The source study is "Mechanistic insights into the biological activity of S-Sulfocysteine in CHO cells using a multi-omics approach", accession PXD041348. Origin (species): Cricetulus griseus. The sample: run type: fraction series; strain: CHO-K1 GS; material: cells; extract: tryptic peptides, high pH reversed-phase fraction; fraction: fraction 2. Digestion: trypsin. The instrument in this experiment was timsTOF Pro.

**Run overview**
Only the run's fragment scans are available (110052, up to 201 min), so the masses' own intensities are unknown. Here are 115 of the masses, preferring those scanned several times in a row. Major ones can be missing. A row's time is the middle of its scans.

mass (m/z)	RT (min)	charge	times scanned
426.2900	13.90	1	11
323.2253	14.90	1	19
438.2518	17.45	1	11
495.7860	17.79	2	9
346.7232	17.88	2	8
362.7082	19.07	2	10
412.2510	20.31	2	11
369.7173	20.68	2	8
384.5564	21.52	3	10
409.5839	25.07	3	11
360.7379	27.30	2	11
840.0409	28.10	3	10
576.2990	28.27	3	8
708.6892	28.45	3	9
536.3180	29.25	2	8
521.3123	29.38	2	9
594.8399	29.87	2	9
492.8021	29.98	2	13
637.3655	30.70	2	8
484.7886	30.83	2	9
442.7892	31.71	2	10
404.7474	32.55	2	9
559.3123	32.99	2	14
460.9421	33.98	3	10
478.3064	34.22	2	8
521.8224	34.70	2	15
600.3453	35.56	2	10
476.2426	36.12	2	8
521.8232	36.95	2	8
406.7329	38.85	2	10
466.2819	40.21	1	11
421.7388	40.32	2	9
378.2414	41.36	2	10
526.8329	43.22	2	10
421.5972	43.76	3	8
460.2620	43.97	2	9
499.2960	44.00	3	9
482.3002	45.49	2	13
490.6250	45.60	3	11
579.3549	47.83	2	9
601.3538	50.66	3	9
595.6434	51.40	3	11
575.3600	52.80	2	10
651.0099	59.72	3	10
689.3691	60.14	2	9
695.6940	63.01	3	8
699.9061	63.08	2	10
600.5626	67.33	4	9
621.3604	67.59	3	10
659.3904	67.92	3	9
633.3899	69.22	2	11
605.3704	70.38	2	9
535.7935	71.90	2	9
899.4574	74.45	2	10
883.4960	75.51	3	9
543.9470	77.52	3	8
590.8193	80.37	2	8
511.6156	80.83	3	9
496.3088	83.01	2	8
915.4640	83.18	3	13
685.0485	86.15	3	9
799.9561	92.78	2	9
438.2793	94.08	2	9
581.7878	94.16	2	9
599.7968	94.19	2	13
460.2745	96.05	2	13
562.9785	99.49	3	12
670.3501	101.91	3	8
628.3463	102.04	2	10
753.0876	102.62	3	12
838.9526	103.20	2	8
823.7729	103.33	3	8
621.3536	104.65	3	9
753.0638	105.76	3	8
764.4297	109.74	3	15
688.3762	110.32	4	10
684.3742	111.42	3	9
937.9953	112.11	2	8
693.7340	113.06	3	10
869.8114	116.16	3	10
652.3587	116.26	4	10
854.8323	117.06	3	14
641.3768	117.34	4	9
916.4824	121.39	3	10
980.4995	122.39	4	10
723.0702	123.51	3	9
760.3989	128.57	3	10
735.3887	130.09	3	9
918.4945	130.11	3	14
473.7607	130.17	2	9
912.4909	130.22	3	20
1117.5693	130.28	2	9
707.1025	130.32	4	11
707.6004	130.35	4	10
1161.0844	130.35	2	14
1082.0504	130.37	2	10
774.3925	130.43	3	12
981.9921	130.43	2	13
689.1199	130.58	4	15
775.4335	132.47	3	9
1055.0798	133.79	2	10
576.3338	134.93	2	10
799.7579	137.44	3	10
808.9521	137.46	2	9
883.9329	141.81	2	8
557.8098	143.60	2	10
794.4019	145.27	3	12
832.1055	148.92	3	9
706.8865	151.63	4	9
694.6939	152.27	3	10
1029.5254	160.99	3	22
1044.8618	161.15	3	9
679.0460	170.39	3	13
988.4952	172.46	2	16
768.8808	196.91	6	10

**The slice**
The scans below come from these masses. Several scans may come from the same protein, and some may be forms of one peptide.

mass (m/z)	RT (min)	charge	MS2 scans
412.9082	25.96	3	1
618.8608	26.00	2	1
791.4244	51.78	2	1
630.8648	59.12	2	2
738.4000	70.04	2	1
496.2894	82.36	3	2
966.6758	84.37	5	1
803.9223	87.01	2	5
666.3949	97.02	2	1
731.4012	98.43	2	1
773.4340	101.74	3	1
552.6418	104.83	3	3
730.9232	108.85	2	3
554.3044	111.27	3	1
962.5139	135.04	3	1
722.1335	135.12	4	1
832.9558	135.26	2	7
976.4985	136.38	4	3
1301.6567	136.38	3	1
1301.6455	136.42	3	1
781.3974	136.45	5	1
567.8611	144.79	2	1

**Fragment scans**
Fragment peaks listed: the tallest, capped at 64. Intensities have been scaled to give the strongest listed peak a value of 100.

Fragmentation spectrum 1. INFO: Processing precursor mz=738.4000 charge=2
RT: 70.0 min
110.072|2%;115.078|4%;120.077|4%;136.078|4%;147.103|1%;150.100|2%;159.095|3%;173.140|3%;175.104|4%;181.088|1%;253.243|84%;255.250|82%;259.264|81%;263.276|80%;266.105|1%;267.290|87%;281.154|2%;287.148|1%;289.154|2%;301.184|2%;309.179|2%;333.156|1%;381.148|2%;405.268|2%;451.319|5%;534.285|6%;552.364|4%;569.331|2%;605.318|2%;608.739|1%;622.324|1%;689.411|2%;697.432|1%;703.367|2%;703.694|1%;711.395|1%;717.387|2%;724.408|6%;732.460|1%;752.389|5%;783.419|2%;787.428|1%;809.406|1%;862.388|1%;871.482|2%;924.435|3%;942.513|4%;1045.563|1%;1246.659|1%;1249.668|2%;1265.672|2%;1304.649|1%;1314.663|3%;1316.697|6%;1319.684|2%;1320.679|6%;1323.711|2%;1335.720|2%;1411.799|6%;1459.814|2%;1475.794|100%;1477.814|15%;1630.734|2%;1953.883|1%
Fragment assignments: y1 (451.319); y2 (552.364); y4 (724.408); y5 (871.482); y6 (942.513); b2 (534.285); b3 (605.318); b4 (752.389); b5 (809.406); b6 (924.435); p (1475.794)
Best hit: (+304.21)-NDAFGDTK(+304.21) (good)

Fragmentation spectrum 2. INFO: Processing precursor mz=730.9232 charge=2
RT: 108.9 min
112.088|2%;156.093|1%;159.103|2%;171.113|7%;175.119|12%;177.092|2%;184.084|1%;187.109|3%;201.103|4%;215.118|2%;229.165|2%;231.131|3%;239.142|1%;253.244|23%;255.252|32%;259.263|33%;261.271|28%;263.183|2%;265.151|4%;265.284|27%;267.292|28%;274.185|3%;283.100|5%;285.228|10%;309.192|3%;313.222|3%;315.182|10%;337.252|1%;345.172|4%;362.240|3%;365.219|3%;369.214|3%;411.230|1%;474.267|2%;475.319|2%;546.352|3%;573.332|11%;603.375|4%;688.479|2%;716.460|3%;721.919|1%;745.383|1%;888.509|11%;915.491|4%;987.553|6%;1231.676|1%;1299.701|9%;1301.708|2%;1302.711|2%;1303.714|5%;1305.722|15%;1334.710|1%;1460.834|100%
Fragment assignments: y1 (175.119); y2 (274.185); y4 (474.267); y5 (573.332); y7 (745.383); y9 (915.491); b1 (362.240); b2 (475.319); b3 (546.352); b4 (603.375); b5 (716.460); b7 (888.509); p-H2O^2 (721.919); p (1460.834); R-NH3 immonium (112.088)
Best hit: (+304.21)-GLAGLGDVAEVR (good)

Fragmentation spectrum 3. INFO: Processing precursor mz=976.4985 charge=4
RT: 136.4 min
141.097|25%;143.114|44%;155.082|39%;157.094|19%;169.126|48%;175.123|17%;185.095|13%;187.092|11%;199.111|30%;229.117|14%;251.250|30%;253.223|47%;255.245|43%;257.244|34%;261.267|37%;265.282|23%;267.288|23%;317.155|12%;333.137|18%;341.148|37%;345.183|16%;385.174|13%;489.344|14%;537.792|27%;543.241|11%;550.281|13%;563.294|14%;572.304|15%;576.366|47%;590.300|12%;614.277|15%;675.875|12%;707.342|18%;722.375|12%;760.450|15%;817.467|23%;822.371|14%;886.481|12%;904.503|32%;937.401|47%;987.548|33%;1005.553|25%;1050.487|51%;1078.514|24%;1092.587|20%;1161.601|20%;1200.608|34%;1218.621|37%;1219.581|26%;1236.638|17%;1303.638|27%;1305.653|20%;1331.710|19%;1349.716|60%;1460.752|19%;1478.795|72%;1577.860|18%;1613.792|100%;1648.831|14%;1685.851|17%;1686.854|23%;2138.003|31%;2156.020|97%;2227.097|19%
Fragment assignments: y6 (707.342); y7 (822.371); y8 (937.401); y9 (1050.487); y12 (1303.638); y16 (1613.792); y22 (2156.020); y22^2 (1078.514); b3 (576.366); b5 (760.450); b6 (817.467); b7 (904.503); b8 (1005.553); b9 (1092.587); b11 (1236.638); b12 (1349.716); y22-H2O (2138.003); b7-H2O (886.481); b8-H2O (987.548); b10-H2O (1161.601); b11-H2O (1218.621); b12-H2O (1331.710); b13-H2O (1460.752); int(GP) (155.082); int(EV) (229.117); int(SGST) (333.137); int(PEGT) (385.174); int(PEGTSA) (543.241)
Best hit: (+304.21)-LASPSGSTSSGLEVVAPEGTSAPVGGPGVLDDSATIC(+57.02)R (firm)

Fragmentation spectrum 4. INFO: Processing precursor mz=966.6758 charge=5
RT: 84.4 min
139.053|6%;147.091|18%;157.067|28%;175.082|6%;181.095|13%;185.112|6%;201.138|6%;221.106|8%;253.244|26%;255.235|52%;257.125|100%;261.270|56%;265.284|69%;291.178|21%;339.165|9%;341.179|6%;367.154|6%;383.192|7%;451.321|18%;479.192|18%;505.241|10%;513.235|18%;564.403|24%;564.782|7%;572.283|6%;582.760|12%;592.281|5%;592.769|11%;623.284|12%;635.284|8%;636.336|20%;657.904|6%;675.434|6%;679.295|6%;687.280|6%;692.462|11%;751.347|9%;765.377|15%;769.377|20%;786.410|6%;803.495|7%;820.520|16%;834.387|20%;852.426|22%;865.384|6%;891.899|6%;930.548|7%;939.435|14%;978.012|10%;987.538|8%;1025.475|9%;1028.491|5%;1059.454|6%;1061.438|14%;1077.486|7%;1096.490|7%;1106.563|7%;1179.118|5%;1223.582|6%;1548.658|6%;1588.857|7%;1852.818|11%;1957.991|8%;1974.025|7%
Fragment assignments: y1 (451.321); y2 (564.403); y3 (692.462); y4 (820.520); y10 (1588.857); y16^2 (1179.118); b3 (636.336); b4 (765.377); b6 (939.435); b13 (1548.658); y3-NH3 (675.434); y4-NH3 (803.495); y15-NH3^2 (1106.563); b5-H2O (834.387); int(PTAA) (341.179)
Best hit: (+304.21)-MAEESSSSSSSSSPTAAISQQQQQQQQQQQQQQQQQLK(+304.21) (good)

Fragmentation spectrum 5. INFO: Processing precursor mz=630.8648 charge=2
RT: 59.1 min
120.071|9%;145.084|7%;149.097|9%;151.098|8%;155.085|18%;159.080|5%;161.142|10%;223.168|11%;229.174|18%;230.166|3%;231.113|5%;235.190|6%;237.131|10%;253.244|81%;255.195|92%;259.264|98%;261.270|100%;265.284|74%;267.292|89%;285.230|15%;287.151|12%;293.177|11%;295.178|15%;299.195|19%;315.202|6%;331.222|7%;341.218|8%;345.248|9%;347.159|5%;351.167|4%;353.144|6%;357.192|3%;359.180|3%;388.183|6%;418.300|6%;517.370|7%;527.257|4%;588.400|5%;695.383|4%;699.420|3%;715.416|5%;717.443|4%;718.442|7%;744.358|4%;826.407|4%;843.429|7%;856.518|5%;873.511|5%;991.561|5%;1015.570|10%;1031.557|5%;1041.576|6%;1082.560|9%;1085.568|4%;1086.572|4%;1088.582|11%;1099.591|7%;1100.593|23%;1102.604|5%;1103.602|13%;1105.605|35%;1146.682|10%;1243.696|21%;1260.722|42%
Fragment assignments: y4 (388.183); y7 (744.358); y8 (843.429); b1 (418.300); b2 (517.370); b3 (588.400); b4 (717.443); y5-NH3 (527.257); y8-NH3 (826.407); b5-NH3 (856.518); p (1260.722)
Best hit: (+304.21)-IVAERPGTN (fair)

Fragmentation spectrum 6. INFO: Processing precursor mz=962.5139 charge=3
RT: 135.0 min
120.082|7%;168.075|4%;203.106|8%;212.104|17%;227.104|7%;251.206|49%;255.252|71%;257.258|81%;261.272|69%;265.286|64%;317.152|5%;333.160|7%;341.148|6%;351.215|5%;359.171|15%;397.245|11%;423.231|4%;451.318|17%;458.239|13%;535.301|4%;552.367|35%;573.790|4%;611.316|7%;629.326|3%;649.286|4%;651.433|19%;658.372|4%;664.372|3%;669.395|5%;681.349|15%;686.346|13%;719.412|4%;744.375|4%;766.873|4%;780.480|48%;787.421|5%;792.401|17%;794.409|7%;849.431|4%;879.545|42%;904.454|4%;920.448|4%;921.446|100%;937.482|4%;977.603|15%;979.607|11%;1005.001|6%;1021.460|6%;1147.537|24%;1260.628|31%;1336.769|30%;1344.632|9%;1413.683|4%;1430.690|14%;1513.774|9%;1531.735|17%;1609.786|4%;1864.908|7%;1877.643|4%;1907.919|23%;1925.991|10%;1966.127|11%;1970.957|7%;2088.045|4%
Fragment assignments: y1 (451.318); y2 (552.367); y3 (651.433); y4 (780.480); y5 (879.545); y9 (1336.769); y10^2 (719.412); b2 (535.301); b4 (792.401); b5 (921.446); b7 (1147.537); b8 (1260.628); b14 (1907.919); b9-NH3 (1344.632); b10-H2O (1430.690); b11-H2O (1531.735); b16-H2O (2088.045); int(PN) (212.104); int(EP) (227.104); int(PNF) (359.171); int(PNFV) (458.239); int(PNFVVE) (686.346); F immonium (120.082)
Best hit: (+304.21)-TEEQEPELTSTPNFVVEVTK(+304.21) (firm)

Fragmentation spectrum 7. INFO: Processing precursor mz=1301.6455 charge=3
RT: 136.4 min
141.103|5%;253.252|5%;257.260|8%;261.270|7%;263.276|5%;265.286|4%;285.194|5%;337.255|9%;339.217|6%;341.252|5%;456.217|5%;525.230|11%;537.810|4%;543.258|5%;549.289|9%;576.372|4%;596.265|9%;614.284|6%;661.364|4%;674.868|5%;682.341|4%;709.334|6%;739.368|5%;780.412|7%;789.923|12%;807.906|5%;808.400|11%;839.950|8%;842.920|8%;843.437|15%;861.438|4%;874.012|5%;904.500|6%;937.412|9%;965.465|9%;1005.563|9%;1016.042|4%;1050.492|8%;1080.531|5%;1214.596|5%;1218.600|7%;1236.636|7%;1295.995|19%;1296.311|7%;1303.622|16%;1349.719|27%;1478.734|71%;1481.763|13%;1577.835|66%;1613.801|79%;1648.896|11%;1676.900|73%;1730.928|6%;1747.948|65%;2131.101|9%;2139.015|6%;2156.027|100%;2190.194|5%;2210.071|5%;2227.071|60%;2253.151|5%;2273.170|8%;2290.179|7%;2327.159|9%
Same neutral mass as scan 3, in a different charge state and at about the same time. Recurring here: scan 3's b8, b11, b12, y8, y9, y12, y16 and y22.
Fragment assignments: y4 (549.289); y8 (937.412); y9 (1050.492); y12 (1303.622); y14^2 (709.334); y16 (1613.801); y17^2 (842.920); y20^2 (965.465); y22 (2156.027); y23 (2227.071); b3 (576.372); b7 (904.500); b8 (1005.563); b11 (1236.636); b12 (1349.719); b14 (1577.835); b15 (1676.900); b16 (1747.948); b22 (2290.179); y22-NH3 (2139.015); y23-NH3 (2210.071); p-NH3^3 (1295.995)
Best hit: (+304.21)-LASPSGSTSSGLEVVAPEGTSAPVGGPGVLDDSATIC(+57.02)R (good)

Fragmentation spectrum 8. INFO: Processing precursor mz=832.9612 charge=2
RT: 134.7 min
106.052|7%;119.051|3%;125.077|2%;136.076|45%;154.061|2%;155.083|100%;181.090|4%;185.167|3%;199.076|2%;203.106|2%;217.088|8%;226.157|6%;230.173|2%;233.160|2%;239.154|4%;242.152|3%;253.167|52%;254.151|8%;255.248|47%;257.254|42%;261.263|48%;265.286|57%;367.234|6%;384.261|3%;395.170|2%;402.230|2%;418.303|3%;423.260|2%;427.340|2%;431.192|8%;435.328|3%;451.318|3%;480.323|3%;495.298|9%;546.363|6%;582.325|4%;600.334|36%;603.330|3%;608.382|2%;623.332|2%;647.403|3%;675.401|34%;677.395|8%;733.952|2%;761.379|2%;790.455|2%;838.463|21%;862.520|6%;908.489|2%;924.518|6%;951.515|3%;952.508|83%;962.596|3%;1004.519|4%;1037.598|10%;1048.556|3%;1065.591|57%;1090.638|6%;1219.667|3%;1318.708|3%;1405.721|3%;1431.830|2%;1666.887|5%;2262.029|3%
Fragment assignments: y6 (600.334); b1 (418.303); b2 (546.363); b3 (675.401); b4 (838.463); b5 (952.508); b6 (1065.591); b8 (1219.667); b10 (1431.830); y6-H2O (582.325); b6-NH3 (1048.556); a3 (647.403); a5 (924.518); a6 (1037.598); int(PGV) (254.151); int(IPGV) (367.234); Y immonium (136.076)
Best hit: (+304.21)-LQEYNIPGVIQS (firm)

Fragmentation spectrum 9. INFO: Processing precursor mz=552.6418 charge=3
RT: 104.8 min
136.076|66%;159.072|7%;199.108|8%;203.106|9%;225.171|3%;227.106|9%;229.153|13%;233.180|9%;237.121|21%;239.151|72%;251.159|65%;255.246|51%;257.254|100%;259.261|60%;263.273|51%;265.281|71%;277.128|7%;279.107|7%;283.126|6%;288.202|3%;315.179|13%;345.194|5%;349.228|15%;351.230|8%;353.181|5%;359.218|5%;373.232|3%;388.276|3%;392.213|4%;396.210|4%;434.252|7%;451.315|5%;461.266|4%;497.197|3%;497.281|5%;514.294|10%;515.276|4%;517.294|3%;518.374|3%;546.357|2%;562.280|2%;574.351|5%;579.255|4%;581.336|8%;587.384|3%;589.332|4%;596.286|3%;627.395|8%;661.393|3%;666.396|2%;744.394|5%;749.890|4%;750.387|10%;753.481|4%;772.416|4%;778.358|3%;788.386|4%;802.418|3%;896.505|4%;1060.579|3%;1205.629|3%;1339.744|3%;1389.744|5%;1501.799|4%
Fragment assignments: y2 (288.202); y4 (514.294); b1 (434.252); b2 (581.336); b3 (744.394); b5^2 (515.276); y4-NH3 (497.281); y9-NH3 (1205.629); Y immonium (136.076)
Best hit: (+304.21)-EFYERLPELR (tentative)

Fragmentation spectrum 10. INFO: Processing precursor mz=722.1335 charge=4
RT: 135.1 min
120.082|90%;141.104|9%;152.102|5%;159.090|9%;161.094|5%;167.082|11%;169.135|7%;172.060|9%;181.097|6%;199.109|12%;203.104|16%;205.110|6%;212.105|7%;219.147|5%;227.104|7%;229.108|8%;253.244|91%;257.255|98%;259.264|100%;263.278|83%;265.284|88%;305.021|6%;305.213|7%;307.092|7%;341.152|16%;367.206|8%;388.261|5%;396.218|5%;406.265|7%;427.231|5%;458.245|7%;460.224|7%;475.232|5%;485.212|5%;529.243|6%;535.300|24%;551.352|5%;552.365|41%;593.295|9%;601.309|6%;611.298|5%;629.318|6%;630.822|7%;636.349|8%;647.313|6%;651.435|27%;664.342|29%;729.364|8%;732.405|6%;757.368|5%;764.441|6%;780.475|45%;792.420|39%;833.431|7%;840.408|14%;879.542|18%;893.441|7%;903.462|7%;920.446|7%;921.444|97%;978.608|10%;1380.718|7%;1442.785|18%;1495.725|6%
The same neutral mass as scan 6, in a different charge state and at about the same time. Recurring here: scan 6's b2, b5, y2, y3, y4 and y5.
Fragment assignments: y2 (552.365); y3 (651.435); y4 (780.475); y5 (879.542); y6 (978.608); b1 (406.265); b2 (535.300); b3 (664.342); b5 (921.444); a3 (636.349); F immonium (120.082); intact tag (305.213)
Best hit: (+304.21)-TEEQEPELTSTPNFVVEVTK(+304.21) (firm)

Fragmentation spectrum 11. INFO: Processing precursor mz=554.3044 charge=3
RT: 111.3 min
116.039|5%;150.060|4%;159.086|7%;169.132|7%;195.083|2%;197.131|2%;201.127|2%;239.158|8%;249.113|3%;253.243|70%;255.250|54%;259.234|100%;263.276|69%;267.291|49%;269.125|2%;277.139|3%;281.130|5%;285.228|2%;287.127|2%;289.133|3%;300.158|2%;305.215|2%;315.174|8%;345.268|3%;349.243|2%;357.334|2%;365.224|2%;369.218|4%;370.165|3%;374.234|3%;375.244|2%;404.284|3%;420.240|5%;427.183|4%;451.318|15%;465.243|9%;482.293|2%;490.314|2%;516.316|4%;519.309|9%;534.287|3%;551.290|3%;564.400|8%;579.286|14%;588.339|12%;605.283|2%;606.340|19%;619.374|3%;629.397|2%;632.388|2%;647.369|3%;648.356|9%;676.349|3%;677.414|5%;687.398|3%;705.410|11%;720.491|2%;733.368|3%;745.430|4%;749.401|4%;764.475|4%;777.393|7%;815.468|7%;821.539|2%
Fragment assignments: y4 (516.316); y5 (629.397); y7 (815.468); b1 (465.243); b2 (579.286); b3 (676.349); b4 (733.368); a2 (551.290); a3 (648.356); intact tag (305.215)
Best hit: (+304.21)-C(+57.02)NPGLADIIVER (tentative)

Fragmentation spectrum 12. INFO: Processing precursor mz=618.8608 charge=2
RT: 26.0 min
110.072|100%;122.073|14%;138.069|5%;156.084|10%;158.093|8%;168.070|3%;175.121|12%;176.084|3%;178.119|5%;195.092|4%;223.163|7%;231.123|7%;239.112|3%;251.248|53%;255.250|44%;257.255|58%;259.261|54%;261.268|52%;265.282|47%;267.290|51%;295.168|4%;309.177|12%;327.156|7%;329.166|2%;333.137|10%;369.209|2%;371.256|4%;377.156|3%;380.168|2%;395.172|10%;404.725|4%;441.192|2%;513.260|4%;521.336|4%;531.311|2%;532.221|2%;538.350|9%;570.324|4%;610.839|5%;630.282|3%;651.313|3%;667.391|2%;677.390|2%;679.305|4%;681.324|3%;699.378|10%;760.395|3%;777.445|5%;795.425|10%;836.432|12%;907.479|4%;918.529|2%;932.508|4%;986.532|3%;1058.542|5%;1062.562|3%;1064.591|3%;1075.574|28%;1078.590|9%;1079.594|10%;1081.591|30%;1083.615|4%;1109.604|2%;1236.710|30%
Fragment assignments: y1 (175.121); y4 (538.350); y5 (667.391); b2 (570.324); b3 (699.378); b4 (836.432); y1-NH3 (158.093); y6-H2O (777.445); b5-NH3 (932.508); int(QEH-H2O) (377.156); int(QEH) (395.172); H immonium (110.072)
Best hit: (+304.21)-HQEHILR (good)

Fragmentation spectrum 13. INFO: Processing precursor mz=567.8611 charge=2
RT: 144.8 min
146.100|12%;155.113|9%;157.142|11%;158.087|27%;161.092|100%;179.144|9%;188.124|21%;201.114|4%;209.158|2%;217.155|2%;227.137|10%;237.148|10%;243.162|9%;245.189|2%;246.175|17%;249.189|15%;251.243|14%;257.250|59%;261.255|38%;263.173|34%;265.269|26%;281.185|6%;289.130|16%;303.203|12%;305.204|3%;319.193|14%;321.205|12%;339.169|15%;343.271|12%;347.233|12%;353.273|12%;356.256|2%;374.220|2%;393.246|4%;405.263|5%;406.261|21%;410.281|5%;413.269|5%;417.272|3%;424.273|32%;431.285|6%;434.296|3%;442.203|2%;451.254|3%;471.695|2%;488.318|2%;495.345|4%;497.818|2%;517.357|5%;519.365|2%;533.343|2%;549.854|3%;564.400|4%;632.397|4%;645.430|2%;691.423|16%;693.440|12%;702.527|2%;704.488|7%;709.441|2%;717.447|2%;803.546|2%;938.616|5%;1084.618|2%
Fragment assignments: no assignments
Best hit: no confident match

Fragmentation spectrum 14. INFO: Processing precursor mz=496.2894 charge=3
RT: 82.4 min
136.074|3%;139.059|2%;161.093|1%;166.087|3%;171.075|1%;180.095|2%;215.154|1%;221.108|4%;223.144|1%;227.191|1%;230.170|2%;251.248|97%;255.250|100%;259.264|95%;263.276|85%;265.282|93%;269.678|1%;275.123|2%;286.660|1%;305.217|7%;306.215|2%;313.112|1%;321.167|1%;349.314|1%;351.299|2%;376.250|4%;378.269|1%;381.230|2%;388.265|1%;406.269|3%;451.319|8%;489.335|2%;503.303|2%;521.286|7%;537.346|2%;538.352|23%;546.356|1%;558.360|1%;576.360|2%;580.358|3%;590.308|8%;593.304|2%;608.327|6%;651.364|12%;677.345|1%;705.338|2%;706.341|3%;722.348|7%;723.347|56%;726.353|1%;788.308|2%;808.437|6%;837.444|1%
Fragment assignments: y1 (451.319); y2 (538.352); y2^2 (269.678); b1 (406.269); b2 (521.286); b3 (608.327); b4 (723.347); b3-H2O (590.308); b4-H2O (705.338); a1 (378.269)
Best hit: (+304.21)-TDSDIISK(+304.21) (firm)

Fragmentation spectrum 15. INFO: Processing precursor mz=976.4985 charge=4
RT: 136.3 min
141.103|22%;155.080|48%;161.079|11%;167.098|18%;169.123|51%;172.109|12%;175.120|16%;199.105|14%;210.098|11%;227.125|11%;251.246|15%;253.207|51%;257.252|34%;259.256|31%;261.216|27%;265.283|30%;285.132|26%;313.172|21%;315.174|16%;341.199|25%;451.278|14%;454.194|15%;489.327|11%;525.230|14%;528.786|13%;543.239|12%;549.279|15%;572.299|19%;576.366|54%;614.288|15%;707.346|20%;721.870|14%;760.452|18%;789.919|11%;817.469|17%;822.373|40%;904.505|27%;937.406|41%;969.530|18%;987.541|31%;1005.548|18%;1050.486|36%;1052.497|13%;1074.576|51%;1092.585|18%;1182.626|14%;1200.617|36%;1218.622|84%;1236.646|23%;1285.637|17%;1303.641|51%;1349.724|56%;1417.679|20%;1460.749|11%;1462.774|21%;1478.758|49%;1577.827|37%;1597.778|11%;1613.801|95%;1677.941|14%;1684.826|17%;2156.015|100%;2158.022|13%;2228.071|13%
Same precursor as scan 3 and at about the same time. The peaks in common include that scan's b12, y6, y7, y8, y9, y12, y16 and y22.
Fragment assignments: y1 (175.120); y4 (549.279); y6 (707.346); y7 (822.373); y8 (937.406); y9 (1050.486); y12 (1303.641); y14 (1417.679); y16 (1613.801); y17 (1684.826); y22 (2156.015); b2 (489.327); b3 (576.366); b5 (760.452); b6 (817.469); b7 (904.505); b8 (1005.548); b9 (1092.585); b11 (1236.646); b12 (1349.724); b13 (1478.758); b14 (1577.827); y12-H2O (1285.637); b8-H2O (987.541); b9-H2O (1074.576); b11-H2O (1218.622); b13-H2O (1460.749); int(GP) (155.080); int(PEGTSA) (543.239)
Best hit: (+304.21)-LASPSGSTSSGLEVVAPEGTSAPVGGPGVLDDSATIC(+57.02)R (firm)

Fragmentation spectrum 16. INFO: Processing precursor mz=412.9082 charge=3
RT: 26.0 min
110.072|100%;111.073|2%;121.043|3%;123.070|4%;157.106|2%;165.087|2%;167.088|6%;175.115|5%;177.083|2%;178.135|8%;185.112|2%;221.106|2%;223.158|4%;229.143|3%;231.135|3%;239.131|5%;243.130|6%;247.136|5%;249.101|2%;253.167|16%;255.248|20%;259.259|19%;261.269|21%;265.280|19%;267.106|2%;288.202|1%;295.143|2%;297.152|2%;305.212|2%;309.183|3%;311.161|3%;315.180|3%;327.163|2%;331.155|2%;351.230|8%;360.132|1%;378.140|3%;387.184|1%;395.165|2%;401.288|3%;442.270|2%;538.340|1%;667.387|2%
Fragment assignments: y2 (288.202); y3 (401.288); y4 (538.340); y5 (667.387); b1 (442.270); y1-H2O (157.106); int(QEH) (395.165); H immonium (110.072); intact tag (305.212)
Best hit: (+304.21)-HQEHILR (firm)

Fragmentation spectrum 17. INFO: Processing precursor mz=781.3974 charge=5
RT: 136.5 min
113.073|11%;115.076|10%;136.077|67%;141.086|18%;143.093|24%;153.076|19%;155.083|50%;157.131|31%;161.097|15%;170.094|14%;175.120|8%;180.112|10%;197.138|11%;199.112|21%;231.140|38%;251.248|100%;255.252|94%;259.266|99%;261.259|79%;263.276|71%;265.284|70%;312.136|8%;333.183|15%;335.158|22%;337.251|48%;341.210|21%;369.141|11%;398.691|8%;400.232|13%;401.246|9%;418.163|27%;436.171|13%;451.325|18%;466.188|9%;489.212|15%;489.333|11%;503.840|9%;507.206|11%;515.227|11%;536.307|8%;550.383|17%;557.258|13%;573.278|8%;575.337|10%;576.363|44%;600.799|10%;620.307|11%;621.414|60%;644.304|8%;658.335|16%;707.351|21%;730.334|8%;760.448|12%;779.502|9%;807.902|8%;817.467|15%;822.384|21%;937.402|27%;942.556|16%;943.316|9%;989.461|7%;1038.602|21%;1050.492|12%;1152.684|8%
The same neutral mass as scan 3, in a different charge state and at about the same time. The peaks in common include that scan's b3, b5, b6, y6, y7, y8 and y9.
Fragment assignments: y1 (175.120); y5 (620.307); y6 (707.351); y7 (822.384); y8 (937.402); y9 (1050.492); b2 (489.333); b3 (576.363); b5 (760.448); b6 (817.467)
Best hit: (+304.21)-LASPSGSTSSGLEVVAPEGTSAPVGGPGVLDDSATIC(+57.02)R (good)

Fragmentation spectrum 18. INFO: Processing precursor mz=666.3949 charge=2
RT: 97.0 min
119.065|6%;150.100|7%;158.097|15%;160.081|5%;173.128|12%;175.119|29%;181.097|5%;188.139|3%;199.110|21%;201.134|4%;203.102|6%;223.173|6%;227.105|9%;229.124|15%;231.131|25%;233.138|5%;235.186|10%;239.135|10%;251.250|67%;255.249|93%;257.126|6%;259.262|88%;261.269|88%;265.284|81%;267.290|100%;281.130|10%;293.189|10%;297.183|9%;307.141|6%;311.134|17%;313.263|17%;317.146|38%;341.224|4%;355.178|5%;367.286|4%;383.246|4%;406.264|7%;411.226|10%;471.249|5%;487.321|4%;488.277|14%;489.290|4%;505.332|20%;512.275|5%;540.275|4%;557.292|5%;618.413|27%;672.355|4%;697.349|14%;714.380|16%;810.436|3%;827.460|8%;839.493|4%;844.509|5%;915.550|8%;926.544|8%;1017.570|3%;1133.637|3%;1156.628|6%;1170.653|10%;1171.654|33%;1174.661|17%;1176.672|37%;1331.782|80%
Fragment assignments: y1 (175.119); y4 (488.277); y6 (714.380); y7 (827.460); y8 (926.544); b1 (406.264); b2 (505.332); b3 (618.413); b5 (844.509); b6 (915.550); y4-NH3 (471.249); y6-NH3 (697.349); y7-NH3 (810.436); b2-H2O (487.321); p (1331.782)
Best hit: (+304.21)-TVLPEALER (good)

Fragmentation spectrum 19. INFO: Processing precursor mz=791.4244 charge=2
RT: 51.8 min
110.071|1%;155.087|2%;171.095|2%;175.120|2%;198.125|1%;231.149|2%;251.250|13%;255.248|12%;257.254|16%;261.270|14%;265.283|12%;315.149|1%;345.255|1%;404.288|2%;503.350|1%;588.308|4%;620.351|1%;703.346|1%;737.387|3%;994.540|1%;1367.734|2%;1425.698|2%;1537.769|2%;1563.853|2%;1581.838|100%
Fragment assignments: y1 (175.120); y5 (588.308); y6 (703.346); b1 (404.288); b2 (503.350); b7 (994.540); p (1581.838)
Best hit: (+304.21)-VVTSSTDTPQSR (good)

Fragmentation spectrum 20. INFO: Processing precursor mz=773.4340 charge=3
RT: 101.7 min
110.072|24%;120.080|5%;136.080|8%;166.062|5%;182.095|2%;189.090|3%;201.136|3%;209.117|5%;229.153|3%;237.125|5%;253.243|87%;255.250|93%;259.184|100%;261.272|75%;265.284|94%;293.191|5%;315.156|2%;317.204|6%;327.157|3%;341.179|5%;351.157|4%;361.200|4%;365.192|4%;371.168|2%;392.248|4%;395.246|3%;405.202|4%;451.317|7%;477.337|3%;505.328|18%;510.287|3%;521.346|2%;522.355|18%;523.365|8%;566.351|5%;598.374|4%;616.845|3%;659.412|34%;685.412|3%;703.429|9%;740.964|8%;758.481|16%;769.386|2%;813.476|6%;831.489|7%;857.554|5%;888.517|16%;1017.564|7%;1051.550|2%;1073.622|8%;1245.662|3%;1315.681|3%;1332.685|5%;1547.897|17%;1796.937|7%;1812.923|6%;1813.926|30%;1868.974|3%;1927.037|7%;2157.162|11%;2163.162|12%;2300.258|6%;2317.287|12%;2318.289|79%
Fragment assignments: y1 (451.317); y2 (522.355); y3 (659.412); y4 (758.481); y5 (857.554); y7 (1073.622); y14 (1813.926); y15 (1927.037); b1 (392.248); b2 (505.328); b4 (703.429); b5 (831.489); b6 (888.517); b7 (1017.564); b9 (1245.662); b10 (1332.685); b14 (1796.937); b4-H2O (685.412); b5-H2O (813.476); b10-NH3 (1315.681); a2 (477.337); p (2318.289); H immonium (110.072)
Best hit: (+304.21)-SLPTQGELDSEVVHAK(+304.21) (firm)

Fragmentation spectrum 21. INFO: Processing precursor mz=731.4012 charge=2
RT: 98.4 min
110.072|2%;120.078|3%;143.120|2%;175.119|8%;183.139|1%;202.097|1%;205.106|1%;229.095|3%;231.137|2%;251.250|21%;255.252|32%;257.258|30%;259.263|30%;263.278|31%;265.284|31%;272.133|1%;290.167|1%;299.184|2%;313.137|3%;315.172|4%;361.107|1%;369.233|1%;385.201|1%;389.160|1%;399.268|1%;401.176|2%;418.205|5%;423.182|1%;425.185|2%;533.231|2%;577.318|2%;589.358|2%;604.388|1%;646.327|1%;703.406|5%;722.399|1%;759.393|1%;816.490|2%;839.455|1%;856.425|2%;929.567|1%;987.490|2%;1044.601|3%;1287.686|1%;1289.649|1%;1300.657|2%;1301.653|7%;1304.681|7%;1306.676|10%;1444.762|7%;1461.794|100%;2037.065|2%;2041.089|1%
Fragment assignments: y1 (175.119); y3 (418.205); y4 (533.231); y6 (759.393); y8 (987.490); b3 (589.358); b4 (703.406); b5 (816.490); b6 (929.567); b7 (1044.601); b9 (1287.686); y2-NH3 (272.133); y3-NH3 (401.176); p-H2O^2 (722.399); p (1461.794)
Best hit: (+304.21)-GLNNLLDENR (good)

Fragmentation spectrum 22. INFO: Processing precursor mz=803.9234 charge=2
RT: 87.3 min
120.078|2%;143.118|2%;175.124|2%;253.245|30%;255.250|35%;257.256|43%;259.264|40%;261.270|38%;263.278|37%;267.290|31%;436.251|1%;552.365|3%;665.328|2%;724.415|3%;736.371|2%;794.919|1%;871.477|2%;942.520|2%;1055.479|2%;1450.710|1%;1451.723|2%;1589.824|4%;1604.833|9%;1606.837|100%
Relative to scan 1, this peptide measures about 131.05 Da heavier. Shared peaks include that scan's y2, y4, y5 and y6. Moved by the same mass: that scan's b2 to 665.328 (b3 here), b3 to 736.371 (b4 here), b6 to 1055.479 (b7 here).
Fragment assignments: y2 (552.365); y4 (724.415); y5 (871.477); y6 (942.520); b1 (436.251); b3 (665.328); b4 (736.371); b7 (1055.479); p-H2O^2 (794.919); p (1606.837); F immonium (120.078)
Best hit: (+304.21)-MNDAFGDTK(+304.21) (good)

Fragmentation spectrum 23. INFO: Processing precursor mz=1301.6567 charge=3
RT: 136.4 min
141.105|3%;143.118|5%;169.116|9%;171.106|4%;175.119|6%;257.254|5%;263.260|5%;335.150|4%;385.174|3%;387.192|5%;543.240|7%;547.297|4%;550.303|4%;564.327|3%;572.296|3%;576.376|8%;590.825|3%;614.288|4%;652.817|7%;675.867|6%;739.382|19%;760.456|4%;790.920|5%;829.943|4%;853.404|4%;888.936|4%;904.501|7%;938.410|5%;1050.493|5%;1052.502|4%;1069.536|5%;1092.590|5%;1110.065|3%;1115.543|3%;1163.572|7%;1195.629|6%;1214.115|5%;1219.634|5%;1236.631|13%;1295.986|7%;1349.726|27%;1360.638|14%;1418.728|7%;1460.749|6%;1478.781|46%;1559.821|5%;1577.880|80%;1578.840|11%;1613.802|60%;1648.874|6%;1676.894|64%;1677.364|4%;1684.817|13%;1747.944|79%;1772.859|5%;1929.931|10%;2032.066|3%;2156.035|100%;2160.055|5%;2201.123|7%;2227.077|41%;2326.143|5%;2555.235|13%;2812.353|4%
The same neutral mass as scan 17, at another charge and at about the same time. Shared peaks include scan 17's b3, b5, y1 and y9.
Fragment assignments: y1 (175.119); y2 (335.150); y9 (1050.493); y13 (1360.638); y16 (1613.802); y17 (1684.817); y20 (1929.931); y22 (2156.035); y23 (2227.077); y24 (2326.143); y24^2 (1163.572); b3 (576.376); b5 (760.456); b7 (904.501); b9 (1092.590); b11 (1236.631); b12 (1349.726); b13 (1478.781); b15 (1676.894); b16 (1747.944); b13-H2O (1460.749); b14-H2O (1559.821); b21-H2O (2201.123); p-NH3^3 (1295.986); int(PEGT) (385.174); int(PEGTSA) (543.240)
Best hit: (+304.21)-LASPSGSTSSGLEVVAPEGTSAPVGGPGVLDDSATIC(+57.02)R (good)

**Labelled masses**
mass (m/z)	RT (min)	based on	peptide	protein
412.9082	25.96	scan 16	(+304.21)-HQEHILR	Trim28
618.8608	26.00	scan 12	(+304.21)-HQEHILR	Trim28
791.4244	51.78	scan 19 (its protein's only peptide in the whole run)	(+304.21)-VVTSSTDTPQSR	Prr11 (rests on one peptide)
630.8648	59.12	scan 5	(+304.21)-IVAERPGTN (uncertain)	Trim28, if the peptide is right
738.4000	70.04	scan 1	(+304.21)-NDAFGDTK(+304.21)	Trim28
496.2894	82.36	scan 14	(+304.21)-TDSDIISK(+304.21)	Snrpb2
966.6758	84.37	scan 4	(+304.21)-MAEESSSSSSSSSPTAAISQQQQQQQQQQQQQQQQQLK(+304.21)	Cul4b
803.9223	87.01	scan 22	(+304.21)-MNDAFGDTK(+304.21)	Trim28
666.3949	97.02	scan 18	(+304.21)-TVLPEALER	Pygb
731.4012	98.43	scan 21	(+304.21)-GLNNLLDENR	Cul4b
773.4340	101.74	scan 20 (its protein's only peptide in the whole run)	(+304.21)-SLPTQGELDSEVVHAK(+304.21)	Ccdc86 (rests on one peptide)
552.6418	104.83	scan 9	(+304.21)-EFYERLPELR (uncertain)	Pygb, if the peptide is right
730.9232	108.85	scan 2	(+304.21)-GLAGLGDVAEVR	Pygb
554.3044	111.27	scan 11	(+304.21)-C(+57.02)NPGLADIIVER (uncertain)	Pygb, if the peptide is right
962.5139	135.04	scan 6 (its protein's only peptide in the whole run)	(+304.21)-TEEQEPELTSTPNFVVEVTK(+304.21)	C1qbp (rests on one peptide)
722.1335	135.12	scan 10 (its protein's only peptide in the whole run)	(+304.21)-TEEQEPELTSTPNFVVEVTK(+304.21)	C1qbp (rests on one peptide)
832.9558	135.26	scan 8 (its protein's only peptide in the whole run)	(+304.21)-LQEYNIPGVIQS	Cds2 (rests on one peptide)
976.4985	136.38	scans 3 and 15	(+304.21)-LASPSGSTSSGLEVVAPEGTSAPVGGPGVLDDSATIC(+57.02)R	Trim28
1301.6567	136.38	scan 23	(+304.21)-LASPSGSTSSGLEVVAPEGTSAPVGGPGVLDDSATIC(+57.02)R	Trim28
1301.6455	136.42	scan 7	(+304.21)-LASPSGSTSSGLEVVAPEGTSAPVGGPGVLDDSATIC(+57.02)R	Trim28
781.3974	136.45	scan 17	(+304.21)-LASPSGSTSSGLEVVAPEGTSAPVGGPGVLDDSATIC(+57.02)R	Trim28
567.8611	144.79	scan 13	no label	-

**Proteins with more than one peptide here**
- Scans 1, 3, 7, 12, 15, 16, 17, 22 and 23: 4 peptides of Transcription intermediary factor 1-beta (Trim28, A0A9J7GN51). These scans cover residues 662-668, 912-949 and 1116-1124 of its 1155 residues. Scan 5 may belong here too.
- Scans 2 and 18: 2 peptides of Alpha-1,4 glucan phosphorylase (Pygb, A0A3L7HE11). These scans cover residues 18-29 and 379-387 of its 843 residues. Scans 9 and 11 may belong here too.
- Scans 4 and 21: 2 peptides of Cullin-4B (Cul4b, A0A9J7GQA2). These scans cover residues 120-157 and 459-468 of its 912 residues.